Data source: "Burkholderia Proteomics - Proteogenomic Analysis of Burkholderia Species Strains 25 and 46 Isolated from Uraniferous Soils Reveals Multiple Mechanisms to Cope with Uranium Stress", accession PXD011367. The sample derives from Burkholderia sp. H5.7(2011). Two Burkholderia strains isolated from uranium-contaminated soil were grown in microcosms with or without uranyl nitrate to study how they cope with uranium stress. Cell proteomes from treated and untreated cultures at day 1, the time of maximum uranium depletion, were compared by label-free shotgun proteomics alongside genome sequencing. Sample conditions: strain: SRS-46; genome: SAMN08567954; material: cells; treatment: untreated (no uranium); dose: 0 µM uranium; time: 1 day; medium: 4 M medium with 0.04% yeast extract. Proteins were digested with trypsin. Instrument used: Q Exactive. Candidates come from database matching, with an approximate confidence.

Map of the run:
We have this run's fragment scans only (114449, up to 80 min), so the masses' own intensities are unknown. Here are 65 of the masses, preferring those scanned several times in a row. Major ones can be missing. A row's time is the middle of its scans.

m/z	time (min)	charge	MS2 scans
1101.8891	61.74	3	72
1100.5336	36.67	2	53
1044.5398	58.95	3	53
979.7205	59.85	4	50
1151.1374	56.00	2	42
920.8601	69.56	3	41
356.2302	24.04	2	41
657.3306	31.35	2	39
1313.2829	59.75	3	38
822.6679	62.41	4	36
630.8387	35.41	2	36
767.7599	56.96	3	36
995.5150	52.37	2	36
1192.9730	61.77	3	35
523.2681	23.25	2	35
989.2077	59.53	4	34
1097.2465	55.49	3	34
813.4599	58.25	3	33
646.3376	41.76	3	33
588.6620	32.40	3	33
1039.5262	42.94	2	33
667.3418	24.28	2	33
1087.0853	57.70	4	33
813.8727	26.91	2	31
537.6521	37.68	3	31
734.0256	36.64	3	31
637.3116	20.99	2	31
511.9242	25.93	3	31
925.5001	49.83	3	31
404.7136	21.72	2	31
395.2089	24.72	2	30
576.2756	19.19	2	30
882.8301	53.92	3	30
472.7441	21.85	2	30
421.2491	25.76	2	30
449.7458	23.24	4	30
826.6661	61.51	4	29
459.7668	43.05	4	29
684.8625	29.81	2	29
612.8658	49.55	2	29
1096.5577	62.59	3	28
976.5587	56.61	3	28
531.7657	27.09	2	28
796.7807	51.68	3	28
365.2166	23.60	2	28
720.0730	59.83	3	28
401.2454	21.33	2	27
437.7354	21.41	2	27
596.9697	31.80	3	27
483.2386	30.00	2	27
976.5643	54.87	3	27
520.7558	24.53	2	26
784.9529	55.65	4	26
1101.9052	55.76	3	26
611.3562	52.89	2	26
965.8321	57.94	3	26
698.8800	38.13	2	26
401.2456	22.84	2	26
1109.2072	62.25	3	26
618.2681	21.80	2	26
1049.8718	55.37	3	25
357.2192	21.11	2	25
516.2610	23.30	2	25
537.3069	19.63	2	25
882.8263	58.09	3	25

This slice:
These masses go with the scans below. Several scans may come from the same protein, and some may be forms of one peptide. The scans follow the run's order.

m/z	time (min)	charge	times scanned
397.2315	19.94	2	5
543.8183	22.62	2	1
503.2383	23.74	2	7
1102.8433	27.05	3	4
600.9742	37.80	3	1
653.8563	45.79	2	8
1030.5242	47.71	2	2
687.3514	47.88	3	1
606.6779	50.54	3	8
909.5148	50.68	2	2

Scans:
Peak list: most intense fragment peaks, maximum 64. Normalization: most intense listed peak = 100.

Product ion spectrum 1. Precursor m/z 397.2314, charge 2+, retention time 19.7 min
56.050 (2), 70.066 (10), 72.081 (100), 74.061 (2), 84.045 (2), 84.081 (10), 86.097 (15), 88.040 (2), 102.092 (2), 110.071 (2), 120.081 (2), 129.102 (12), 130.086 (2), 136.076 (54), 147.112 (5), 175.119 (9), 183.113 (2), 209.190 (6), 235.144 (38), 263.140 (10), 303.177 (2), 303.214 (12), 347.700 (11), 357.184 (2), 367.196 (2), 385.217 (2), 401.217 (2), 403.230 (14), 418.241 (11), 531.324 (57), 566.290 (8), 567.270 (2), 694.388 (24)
Possible peptides: no confident match

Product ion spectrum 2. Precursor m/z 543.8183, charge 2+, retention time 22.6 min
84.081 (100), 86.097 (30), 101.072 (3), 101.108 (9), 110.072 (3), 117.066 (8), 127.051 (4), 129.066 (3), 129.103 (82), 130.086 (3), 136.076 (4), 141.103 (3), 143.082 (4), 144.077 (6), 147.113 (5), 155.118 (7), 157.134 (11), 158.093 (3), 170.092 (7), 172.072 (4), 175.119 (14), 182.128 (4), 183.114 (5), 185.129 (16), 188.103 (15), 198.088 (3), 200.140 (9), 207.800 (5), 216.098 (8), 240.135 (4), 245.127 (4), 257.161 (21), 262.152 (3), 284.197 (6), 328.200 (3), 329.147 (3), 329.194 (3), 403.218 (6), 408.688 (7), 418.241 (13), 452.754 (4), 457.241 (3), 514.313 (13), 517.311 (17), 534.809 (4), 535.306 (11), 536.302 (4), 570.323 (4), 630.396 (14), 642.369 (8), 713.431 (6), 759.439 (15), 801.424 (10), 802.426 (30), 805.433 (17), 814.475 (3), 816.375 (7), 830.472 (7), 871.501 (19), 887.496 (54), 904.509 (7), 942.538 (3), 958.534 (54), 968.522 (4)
Possible peptides:
  KAGAEIVGVSR (0.99)
Source protein: thioredoxin-dependent peroxiredoxin (BW685_05025, A0A118HUF7, Burkholderia ubonensis)
Fragment annotation: {"175.119": "y(1) +R", "262.152": "y(2) +S", "418.241": "y(4) +GV", "517.311": "y(5) +V", "630.396": "y(6) +I", "759.439": "y(7) +E", "830.472": "y(8) +A", "887.496": "y(9) +G", "958.534": "y(10) +A", "200.140": "b(2) +KA", "257.161": "b(3) +G", "328.200": "b(4) +A", "457.241": "b(5) +E", "570.323": "b(6) +I", "158.093": "y(1)-NH3", "245.127": "y(2)-NH3", "182.128": "b(2)-H2O", "183.114": "b(2)-NH3", "240.135": "b(3)-NH3", "101.108": "a(1)", "534.809": "parent-H2O++", "535.306": "parent-NH3++", "329.147": "int. AGAE", "84.081": "imm(K-NH3)", "86.097": "imm(L/I)"}

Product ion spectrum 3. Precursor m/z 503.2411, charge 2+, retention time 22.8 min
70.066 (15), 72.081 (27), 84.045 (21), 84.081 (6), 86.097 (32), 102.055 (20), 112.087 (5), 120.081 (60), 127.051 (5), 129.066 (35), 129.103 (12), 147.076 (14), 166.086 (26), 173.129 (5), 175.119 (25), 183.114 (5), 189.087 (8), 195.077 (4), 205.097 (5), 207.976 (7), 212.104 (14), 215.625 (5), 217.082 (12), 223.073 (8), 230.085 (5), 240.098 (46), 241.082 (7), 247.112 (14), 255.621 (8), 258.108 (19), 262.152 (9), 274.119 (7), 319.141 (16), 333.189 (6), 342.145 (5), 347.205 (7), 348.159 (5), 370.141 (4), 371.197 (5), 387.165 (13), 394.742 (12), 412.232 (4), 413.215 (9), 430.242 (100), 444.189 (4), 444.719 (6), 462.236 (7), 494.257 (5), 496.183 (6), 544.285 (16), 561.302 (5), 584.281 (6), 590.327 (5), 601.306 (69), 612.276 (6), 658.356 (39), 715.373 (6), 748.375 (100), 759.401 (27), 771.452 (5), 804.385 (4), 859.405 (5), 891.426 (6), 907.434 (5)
Possible peptides:
  EQFGNPASR (0.99)
Source protein: Cysteine desulfurase IscS (iscS_2, A0A108JDF3, Burkholderia cepacia)
Fragment annotation: {"175.119": "y(1) +R", "262.152": "y(2) +S", "333.189": "y(3) +A", "430.242": "y(4) +P", "215.625": "y(4)++", "544.285": "y(5) +N", "601.306": "y(6) +G", "748.375": "y(7) +F", "258.108": "b(2) +EQ", "412.232": "y(4)-H2O", "413.215": "y(4)-NH3", "584.281": "y(6)-NH3", "859.405": "y(8)-NH3", "240.098": "b(2)-H2O", "241.082": "b(2)-NH3", "387.165": "b(3)-H2O", "444.189": "b(4)-H2O", "102.055": "a(1)", "205.097": "int. FG", "212.104": "int. NP", "319.141": "int. FGN", "70.066": "imm(P)", "84.045": "imm(E-H2O)", "112.087": "imm(R-NH3)", "120.081": "imm(F)"}

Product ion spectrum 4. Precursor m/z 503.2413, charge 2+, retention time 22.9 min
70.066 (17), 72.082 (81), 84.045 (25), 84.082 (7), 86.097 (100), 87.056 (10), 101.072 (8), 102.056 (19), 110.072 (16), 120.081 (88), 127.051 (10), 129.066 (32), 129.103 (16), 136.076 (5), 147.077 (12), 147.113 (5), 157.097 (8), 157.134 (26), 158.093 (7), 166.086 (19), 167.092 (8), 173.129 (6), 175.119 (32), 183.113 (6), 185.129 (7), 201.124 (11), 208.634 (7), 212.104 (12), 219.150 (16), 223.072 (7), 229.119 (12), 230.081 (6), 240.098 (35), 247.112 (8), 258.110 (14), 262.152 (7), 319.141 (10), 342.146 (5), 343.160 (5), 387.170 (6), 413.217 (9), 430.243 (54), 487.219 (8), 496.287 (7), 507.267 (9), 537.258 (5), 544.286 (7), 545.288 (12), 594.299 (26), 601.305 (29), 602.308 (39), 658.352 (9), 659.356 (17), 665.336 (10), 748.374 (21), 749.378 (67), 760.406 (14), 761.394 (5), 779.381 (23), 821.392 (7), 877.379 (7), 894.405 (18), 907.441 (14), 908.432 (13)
Same precursor as scan 3 and at about the same time. Recurring here: scan 3's b(2), y(1), y(2), y(4), y(5), y(6) and y(7).
Possible peptides:
  EQFGNPASR (0.99)
Source protein: Cysteine desulfurase IscS (iscS_2, A0A108JDF3, Burkholderia cepacia)
Fragment annotation: {"175.119": "y(1) +R", "262.152": "y(2) +S", "430.243": "y(4) +PA", "544.286": "y(5) +N", "601.305": "y(6) +G", "748.374": "y(7) +F", "258.110": "b(2) +EQ", "158.093": "y(1)-NH3", "413.217": "y(4)-NH3", "240.098": "b(2)-H2O", "387.170": "b(3)-H2O", "102.056": "a(1)", "319.141": "int. FGN", "70.066": "imm(P)", "84.045": "imm(E-H2O)", "87.056": "imm(N)", "101.072": "imm(Q)", "120.081": "imm(F)"}

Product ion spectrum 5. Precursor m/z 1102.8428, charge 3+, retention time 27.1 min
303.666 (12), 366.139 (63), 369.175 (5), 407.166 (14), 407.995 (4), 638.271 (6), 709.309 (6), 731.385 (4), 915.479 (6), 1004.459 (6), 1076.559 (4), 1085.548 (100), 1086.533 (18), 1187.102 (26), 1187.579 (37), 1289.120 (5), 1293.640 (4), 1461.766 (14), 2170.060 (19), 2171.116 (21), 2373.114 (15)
Possible peptides: no peptide assigned

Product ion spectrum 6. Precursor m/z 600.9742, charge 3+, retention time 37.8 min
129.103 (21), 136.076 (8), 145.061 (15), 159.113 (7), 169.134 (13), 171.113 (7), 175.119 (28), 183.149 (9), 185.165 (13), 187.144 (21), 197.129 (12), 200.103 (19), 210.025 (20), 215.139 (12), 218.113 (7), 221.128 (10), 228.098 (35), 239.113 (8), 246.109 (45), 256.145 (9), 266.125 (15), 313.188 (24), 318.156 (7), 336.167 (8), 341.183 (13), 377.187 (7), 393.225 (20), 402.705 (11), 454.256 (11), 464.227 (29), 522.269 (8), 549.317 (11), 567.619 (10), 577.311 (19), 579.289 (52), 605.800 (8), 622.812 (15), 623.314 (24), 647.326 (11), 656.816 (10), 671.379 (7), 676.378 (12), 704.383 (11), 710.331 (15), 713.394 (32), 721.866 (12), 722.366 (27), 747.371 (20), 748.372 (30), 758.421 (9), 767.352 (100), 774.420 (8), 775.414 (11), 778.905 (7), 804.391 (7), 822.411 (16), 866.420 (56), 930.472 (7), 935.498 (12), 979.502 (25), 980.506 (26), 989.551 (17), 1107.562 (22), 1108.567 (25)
Possible peptides:
  SGTLPTHQIVGMGEAFR (0.99)
Source protein: Cysteine desulfurase IscS (iscS_2, A0A108JDF3, Burkholderia cepacia)
Fragment annotation: {"175.119": "y(1) +R", "393.225": "y(3) +AF", "522.269": "y(4) +E", "579.289": "y(5) +G", "710.331": "y(6) +M", "767.352": "y(7) +G", "866.420": "y(8) +V", "979.502": "y(9) +I", "1107.562": "y(10) +Q", "622.812": "y(11)++ +H", "721.866": "y(13)++ +PT", "145.061": "b(2) +SG", "246.109": "b(3) +T", "822.411": "b(8)", "935.498": "b(9) +I", "228.098": "b(3)-H2O", "341.183": "b(4)-H2O", "402.705": "b(8)-H2O++", "218.113": "a(3)", "187.144": "int. TL-CO", "197.129": "int. TL-H2O", "215.139": "int. TL", "239.113": "int. TH", "266.125": "int. HQ", "318.156": "int. PTH-H2O", "336.167": "int. PTH", "464.227": "int. PTHQ", "577.311": "int. PTHQI", "676.378": "int. PTHQIV", "980.506": "y(9) iso1", "1108.567": "y(10) iso1"}

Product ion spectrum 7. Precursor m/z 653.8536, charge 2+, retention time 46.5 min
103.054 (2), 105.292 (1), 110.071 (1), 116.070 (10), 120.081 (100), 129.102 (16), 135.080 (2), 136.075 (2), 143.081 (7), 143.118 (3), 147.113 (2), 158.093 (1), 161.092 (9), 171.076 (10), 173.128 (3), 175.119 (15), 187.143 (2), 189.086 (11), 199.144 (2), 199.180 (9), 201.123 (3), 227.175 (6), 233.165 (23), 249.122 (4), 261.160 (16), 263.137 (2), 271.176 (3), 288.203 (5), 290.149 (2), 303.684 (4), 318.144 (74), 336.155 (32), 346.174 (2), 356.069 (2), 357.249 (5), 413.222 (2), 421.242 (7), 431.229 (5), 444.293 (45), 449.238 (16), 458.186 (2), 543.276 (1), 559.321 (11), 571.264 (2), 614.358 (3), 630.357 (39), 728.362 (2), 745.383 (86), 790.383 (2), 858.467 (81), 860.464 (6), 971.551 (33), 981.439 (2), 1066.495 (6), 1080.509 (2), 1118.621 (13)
Possible peptides:
  STFLIDADGVLR (0.99)
Source protein: thioredoxin-dependent peroxiredoxin (BW685_05025, A0A118HUF7, Burkholderia ubonensis)
Fragment annotation: {"175.119": "y(1) +R", "288.203": "y(2) +L", "444.293": "y(4) +GV", "559.321": "y(5) +D", "630.357": "y(6) +A", "745.383": "y(7) +D", "858.467": "y(8) +I", "971.551": "y(9) +L", "1118.621": "y(10) +F", "189.086": "b(2) +ST", "336.155": "b(3) +F", "449.238": "b(4) +L", "158.093": "y(1)-NH3", "271.176": "y(2)-NH3", "728.362": "y(7)-NH3", "171.076": "b(2)-H2O", "318.144": "b(3)-H2O", "431.229": "b(4)-H2O", "161.092": "a(2)", "421.242": "a(4)", "199.180": "int. LI-CO", "227.175": "int. LI", "233.165": "int. FL-CO", "249.122": "int. TF", "261.160": "int. FL", "120.081": "imm(F)"}

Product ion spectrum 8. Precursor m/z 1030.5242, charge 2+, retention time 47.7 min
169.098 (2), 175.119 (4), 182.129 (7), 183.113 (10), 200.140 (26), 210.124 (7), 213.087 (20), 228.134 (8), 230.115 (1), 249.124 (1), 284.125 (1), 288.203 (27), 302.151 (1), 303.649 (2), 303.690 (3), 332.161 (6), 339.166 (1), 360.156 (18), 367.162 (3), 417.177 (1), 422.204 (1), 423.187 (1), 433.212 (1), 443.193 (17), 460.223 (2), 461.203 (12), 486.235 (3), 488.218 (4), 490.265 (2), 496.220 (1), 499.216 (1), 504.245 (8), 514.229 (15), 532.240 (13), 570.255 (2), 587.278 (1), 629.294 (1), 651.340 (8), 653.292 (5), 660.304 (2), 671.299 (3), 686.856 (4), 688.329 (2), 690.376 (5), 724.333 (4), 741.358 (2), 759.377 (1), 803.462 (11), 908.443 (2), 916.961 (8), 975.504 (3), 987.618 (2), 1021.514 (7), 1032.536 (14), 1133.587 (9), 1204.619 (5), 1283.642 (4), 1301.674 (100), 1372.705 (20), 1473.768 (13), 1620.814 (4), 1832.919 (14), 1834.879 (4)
Possible peptides:
  QVPDFTAPATGGDLSLSDLR (0.99)
Source protein: thioredoxin-dependent peroxiredoxin (BW685_05025, A0A118HUF7, Burkholderia ubonensis)
Fragment annotation: {"175.119": "y(1) +R", "288.203": "y(2) +L", "490.265": "y(4) +SD", "690.376": "y(6) +SL", "803.462": "y(7) +L", "975.504": "y(9) +GD", "1032.536": "y(10) +G", "1133.587": "y(11) +T", "1204.619": "y(12) +A", "1301.674": "y(13) +P", "651.340": "y(13)++", "1372.705": "y(14) +A", "686.856": "y(14)++", "1473.768": "y(15) +T", "1620.814": "y(16) +F", "1832.919": "y(18) +PD", "916.961": "y(18)++", "228.134": "b(2) +QV", "587.278": "b(5) +PDF", "688.329": "b(6) +T", "759.377": "b(7) +A", "1283.642": "y(13)-H2O", "908.443": "y(18)-NH3++", "210.124": "b(2)-H2O", "422.204": "b(4)-H2O", "423.187": "b(4)-NH3", "570.255": "b(5)-NH3", "671.299": "b(6)-NH3", "741.358": "b(7)-H2O", "200.140": "a(2)", "1021.514": "parent-H2O++", "169.098": "int. AP", "213.087": "int. PD", "230.115": "int. ATG", "249.124": "int. FT", "360.156": "int. PDF", "461.203": "int. PDFT", "499.216": "int. PATGGD", "532.240": "int. PDFTA", "629.294": "int. PDFTAP"}

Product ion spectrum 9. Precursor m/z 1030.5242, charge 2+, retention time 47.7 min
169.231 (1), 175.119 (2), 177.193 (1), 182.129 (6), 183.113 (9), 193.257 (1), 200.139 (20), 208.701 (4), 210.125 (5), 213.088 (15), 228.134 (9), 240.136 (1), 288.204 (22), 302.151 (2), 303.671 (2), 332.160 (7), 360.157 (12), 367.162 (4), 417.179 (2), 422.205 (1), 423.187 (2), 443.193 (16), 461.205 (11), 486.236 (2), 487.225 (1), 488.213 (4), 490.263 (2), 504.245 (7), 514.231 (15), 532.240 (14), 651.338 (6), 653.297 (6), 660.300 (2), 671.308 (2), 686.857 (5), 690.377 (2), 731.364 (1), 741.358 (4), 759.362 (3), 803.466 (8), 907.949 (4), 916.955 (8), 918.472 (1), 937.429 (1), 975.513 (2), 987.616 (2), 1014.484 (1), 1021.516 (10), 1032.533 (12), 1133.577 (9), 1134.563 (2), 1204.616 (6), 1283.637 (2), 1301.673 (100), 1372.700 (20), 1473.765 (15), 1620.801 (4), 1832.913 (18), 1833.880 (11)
Same precursor as scan 8 and at about the same time. Shared peaks include that scan's y(13), y(13)++, y(14), y(14)++, y(15), y(16), y(18) and y(18)++.
Possible peptides:
  QVPDFTAPATGGDLSLSDLR (0.99)
Source protein: thioredoxin-dependent peroxiredoxin (BW685_05025, A0A118HUF7, Burkholderia ubonensis)
Fragment annotation: {"175.119": "y(1) +R", "288.204": "y(2) +L", "490.263": "y(4) +SD", "690.377": "y(6) +SL", "803.466": "y(7) +L", "975.513": "y(9) +GD", "1032.533": "y(10) +G", "1133.577": "y(11) +T", "1204.616": "y(12) +A", "1301.673": "y(13) +P", "651.338": "y(13)++", "1372.700": "y(14) +A", "686.857": "y(14)++", "1473.765": "y(15) +T", "1620.801": "y(16) +F", "1832.913": "y(18) +PD", "916.955": "y(18)++", "228.134": "b(2) +QV", "759.362": "b(7)", "907.949": "y(18)-H2O++", "210.125": "b(2)-H2O", "422.205": "b(4)-H2O", "423.187": "b(4)-NH3", "671.308": "b(6)-NH3", "741.358": "b(7)-H2O", "200.139": "a(2)", "1021.516": "parent-H2O++", "213.088": "int. PD", "240.136": "int. APA", "360.157": "int. PDF", "461.205": "int. PDFT", "532.240": "int. PDFTA"}

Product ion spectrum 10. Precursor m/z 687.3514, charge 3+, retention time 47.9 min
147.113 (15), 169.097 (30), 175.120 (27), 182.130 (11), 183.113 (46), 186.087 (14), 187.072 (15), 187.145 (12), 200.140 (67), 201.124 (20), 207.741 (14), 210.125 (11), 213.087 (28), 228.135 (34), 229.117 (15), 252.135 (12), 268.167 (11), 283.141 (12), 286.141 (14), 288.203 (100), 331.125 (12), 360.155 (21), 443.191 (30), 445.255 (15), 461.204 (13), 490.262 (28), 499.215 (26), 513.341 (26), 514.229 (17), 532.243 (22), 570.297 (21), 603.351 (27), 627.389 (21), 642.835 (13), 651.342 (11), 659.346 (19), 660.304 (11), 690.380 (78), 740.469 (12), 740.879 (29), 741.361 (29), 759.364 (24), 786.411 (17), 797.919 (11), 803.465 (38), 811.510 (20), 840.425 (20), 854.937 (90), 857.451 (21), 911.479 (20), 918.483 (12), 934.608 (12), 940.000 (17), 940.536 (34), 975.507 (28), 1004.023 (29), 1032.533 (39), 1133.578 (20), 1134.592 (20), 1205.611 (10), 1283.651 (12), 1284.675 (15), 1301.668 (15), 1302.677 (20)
Same neutral mass as scan 8, at another charge and at about the same time. Shared peaks include that scan's y(4), y(6), y(7), y(9), y(10), y(11), y(13) and y(13)++.
Possible peptides:
  QVPDFTAPATGGDLSLSDLR (0.99)
Source protein: thioredoxin-dependent peroxiredoxin (BW685_05025, A0A118HUF7, Burkholderia ubonensis)
Fragment annotation: {"175.120": "y(1) +R", "288.203": "y(2) +L", "490.262": "y(4) +SD", "603.351": "y(5) +L", "690.380": "y(6) +S", "803.465": "y(7) +L", "918.483": "y(8) +D", "975.507": "y(9) +G", "1032.533": "y(10) +G", "1133.578": "y(11) +T", "1301.668": "y(13) +PA", "651.342": "y(13)++", "228.135": "b(2) +QV", "759.364": "b(7)", "1283.651": "y(13)-H2O", "642.835": "y(13)-NH3++", "210.125": "b(2)-H2O", "741.361": "b(7)-H2O", "200.140": "a(2)", "169.097": "int. AP", "183.113": "int. LS-H2O", "201.124": "int. LS", "213.087": "int. PD", "229.117": "int. DL", "286.141": "int. GDL", "331.125": "int. TGGD", "360.155": "int. PDF", "461.204": "int. PDFT", "499.215": "int. PATGGD", "532.243": "int. PDFTA", "1302.677": "y(13) iso1"}

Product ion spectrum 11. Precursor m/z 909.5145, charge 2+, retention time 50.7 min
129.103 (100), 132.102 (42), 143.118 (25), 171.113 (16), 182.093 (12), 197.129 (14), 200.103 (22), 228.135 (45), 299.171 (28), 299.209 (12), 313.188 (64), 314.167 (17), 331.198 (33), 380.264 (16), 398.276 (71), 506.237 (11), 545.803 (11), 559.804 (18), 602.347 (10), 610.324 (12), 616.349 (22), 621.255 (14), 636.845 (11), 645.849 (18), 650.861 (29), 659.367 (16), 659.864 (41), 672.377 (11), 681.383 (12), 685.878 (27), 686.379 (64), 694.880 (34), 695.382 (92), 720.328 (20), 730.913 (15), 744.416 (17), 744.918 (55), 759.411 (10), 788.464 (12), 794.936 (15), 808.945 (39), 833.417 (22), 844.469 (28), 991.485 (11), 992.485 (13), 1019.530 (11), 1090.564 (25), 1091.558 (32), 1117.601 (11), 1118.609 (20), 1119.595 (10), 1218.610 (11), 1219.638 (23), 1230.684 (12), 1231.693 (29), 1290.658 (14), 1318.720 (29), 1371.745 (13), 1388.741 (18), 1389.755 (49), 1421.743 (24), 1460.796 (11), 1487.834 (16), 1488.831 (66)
Possible peptides:
  GIKVPGHVDDVLSAVQAL (0.99)
Source protein: a variant or close relative of thioredoxin-dependent peroxiredoxin (BW685_05025, A0A118HUF7, Burkholderia ubonensis)
Fragment annotation: {"132.102": "y(1) +L", "331.198": "y(3) +QA", "171.113": "b(2) +GI", "299.209": "b(3) +K", "398.276": "b(4) +V", "1117.601": "b(11)", "1230.684": "b(12) +L", "659.367": "b(13)++ +S", "1388.741": "b(14) +A", "694.880": "b(14)++", "1487.834": "b(15) +V", "744.416": "b(15)++", "313.188": "y(3)-H2O", "314.167": "y(3)-NH3", "380.264": "b(4)-H2O", "672.377": "b(7)-NH3", "685.878": "b(14)-H2O++", "143.118": "a(2)", "299.171": "int. AVQ", "506.237": "int. PGHVD"}

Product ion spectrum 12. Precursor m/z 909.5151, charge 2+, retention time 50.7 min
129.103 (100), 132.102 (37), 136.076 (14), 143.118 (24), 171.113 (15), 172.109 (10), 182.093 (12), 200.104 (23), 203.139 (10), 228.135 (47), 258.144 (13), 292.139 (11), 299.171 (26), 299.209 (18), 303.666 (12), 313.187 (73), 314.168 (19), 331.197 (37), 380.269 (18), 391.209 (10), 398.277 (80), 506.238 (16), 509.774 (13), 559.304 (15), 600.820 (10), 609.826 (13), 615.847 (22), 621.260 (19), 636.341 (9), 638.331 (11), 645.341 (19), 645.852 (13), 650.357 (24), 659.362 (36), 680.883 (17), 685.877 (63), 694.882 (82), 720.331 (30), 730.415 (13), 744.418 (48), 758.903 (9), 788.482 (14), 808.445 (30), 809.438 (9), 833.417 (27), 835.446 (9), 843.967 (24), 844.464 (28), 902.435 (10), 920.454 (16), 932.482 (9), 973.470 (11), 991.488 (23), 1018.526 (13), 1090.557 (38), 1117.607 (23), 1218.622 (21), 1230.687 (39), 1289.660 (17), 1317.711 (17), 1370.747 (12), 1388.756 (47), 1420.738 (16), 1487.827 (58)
Same precursor as scan 11 and at about the same time. Shared peaks include scan 11's b(12), b(13)++, b(14), b(14)++, b(15), b(15)++, y(1) and y(3).
Possible peptides:
  GIKVPGHVDDVLSAVQAL (0.99)
Source protein: a variant or close relative of thioredoxin-dependent peroxiredoxin (BW685_05025, A0A118HUF7, Burkholderia ubonensis)
Fragment annotation: {"132.102": "y(1) +L", "203.139": "y(2) +A", "331.197": "y(3) +Q", "1420.738": "y(14)", "171.113": "b(2) +GI", "299.209": "b(3) +K", "398.277": "b(4) +V", "788.482": "b(8)", "1018.526": "b(10) +DD", "509.774": "b(10)++", "1117.607": "b(11) +V", "559.304": "b(11)++", "1230.687": "b(12) +L", "615.847": "b(12)++", "1317.711": "b(13) +S", "659.362": "b(13)++", "1388.756": "b(14) +A", "694.882": "b(14)++", "1487.827": "b(15) +V", "744.418": "b(15)++", "808.445": "b(16)++ +Q", "843.967": "b(17)++ +A", "313.187": "y(3)-H2O", "314.168": "y(3)-NH3", "380.269": "b(4)-H2O", "650.357": "b(13)-H2O++", "1370.747": "b(14)-H2O", "685.877": "b(14)-H2O++", "835.446": "b(17)-NH3++", "143.118": "a(2)", "172.109": "int. QA-CO", "200.104": "int. QA", "228.135": "int. VQ", "258.144": "int. SAV", "292.139": "int. PGH", "299.171": "int. AVQ", "391.209": "int. VPGH", "506.238": "int. PGHVD", "621.260": "int. PGHVDD", "844.464": "b(17)++ iso1"}

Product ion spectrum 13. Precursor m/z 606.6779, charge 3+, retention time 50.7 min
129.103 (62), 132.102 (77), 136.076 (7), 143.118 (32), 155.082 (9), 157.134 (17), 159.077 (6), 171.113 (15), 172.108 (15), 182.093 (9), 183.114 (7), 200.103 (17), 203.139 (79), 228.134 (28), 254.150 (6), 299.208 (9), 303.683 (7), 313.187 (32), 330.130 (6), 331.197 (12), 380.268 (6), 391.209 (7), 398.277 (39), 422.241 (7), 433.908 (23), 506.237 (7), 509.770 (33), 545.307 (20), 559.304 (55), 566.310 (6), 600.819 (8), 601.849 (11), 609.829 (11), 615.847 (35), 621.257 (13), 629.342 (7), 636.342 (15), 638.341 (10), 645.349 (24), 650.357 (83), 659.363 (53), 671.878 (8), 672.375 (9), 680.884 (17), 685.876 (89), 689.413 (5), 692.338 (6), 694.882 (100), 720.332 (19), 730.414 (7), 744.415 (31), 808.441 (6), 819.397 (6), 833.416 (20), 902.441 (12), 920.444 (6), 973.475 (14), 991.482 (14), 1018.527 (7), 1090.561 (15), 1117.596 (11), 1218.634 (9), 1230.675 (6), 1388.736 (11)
The same neutral mass as scan 11, at another charge and at about the same time. Recurring here: that scan's b(4), b(11), b(12), b(13)++, b(14)++, b(15)++, y(1) and y(3).
Possible peptides:
  GIKVPGHVDDVLSAVQAL (0.99)
Source protein: a variant or close relative of thioredoxin-dependent peroxiredoxin (BW685_05025, A0A118HUF7, Burkholderia ubonensis)
Fragment annotation: {"132.102": "y(1) +L", "203.139": "y(2) +A", "331.197": "y(3) +Q", "171.113": "b(2) +GI", "299.208": "b(3) +K", "398.277": "b(4) +V", "689.413": "b(7) +PGH", "1018.527": "b(10) +VDD", "509.770": "b(10)++", "1117.596": "b(11) +V", "559.304": "b(11)++", "1230.675": "b(12) +L", "615.847": "b(12)++", "659.363": "b(13)++ +S", "694.882": "b(14)++ +A", "744.415": "b(15)++ +V", "808.441": "b(16)++ +Q", "313.187": "y(3)-H2O", "380.268": "b(4)-H2O", "650.357": "b(13)-H2O++", "685.876": "b(14)-H2O++", "143.118": "a(2)", "155.082": "int. PG", "159.077": "int. SA", "172.108": "int. QA-CO", "200.103": "int. QA", "228.134": "int. VQ", "254.150": "int. VPG", "330.130": "int. VDD", "391.209": "int. VPGH", "506.237": "int. PGHVD"}

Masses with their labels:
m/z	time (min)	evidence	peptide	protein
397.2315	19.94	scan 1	unassigned	-
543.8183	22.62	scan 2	KAGAEIVGVSR	thioredoxin-dependent peroxiredoxin (A0A118HUF7)
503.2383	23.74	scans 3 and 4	EQFGNPASR	Cysteine desulfurase IscS (A0A108JDF3)
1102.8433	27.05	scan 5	unassigned	-
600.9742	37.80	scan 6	SGTLPTHQIVGMGEAFR	Cysteine desulfurase IscS (A0A108JDF3)
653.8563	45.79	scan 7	STFLIDADGVLR	thioredoxin-dependent peroxiredoxin (A0A118HUF7)
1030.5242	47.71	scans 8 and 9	QVPDFTAPATGGDLSLSDLR	thioredoxin-dependent peroxiredoxin (A0A118HUF7)
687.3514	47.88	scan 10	QVPDFTAPATGGDLSLSDLR	thioredoxin-dependent peroxiredoxin (A0A118HUF7)
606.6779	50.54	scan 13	GIKVPGHVDDVLSAVQAL	a variant or close relative of thioredoxin-dependent peroxiredoxin (A0A118HUF7)
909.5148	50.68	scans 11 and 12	GIKVPGHVDDVLSAVQAL	a variant or close relative of thioredoxin-dependent peroxiredoxin (A0A118HUF7)

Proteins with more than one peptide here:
- Scans 2, 7, 8, 9, 10, 11, 12 and 13: 4 peptides of thioredoxin-dependent peroxiredoxin (BW685_05025, A0A118HUF7, Burkholderia ubonensis) or of its close relatives.
- Scans 3, 4 and 6: 2 peptides of Cysteine desulfurase IscS (iscS_2, A0A108JDF3, Burkholderia cepacia). These scans cover residues 34-42 and 244-260 of its 407 residues.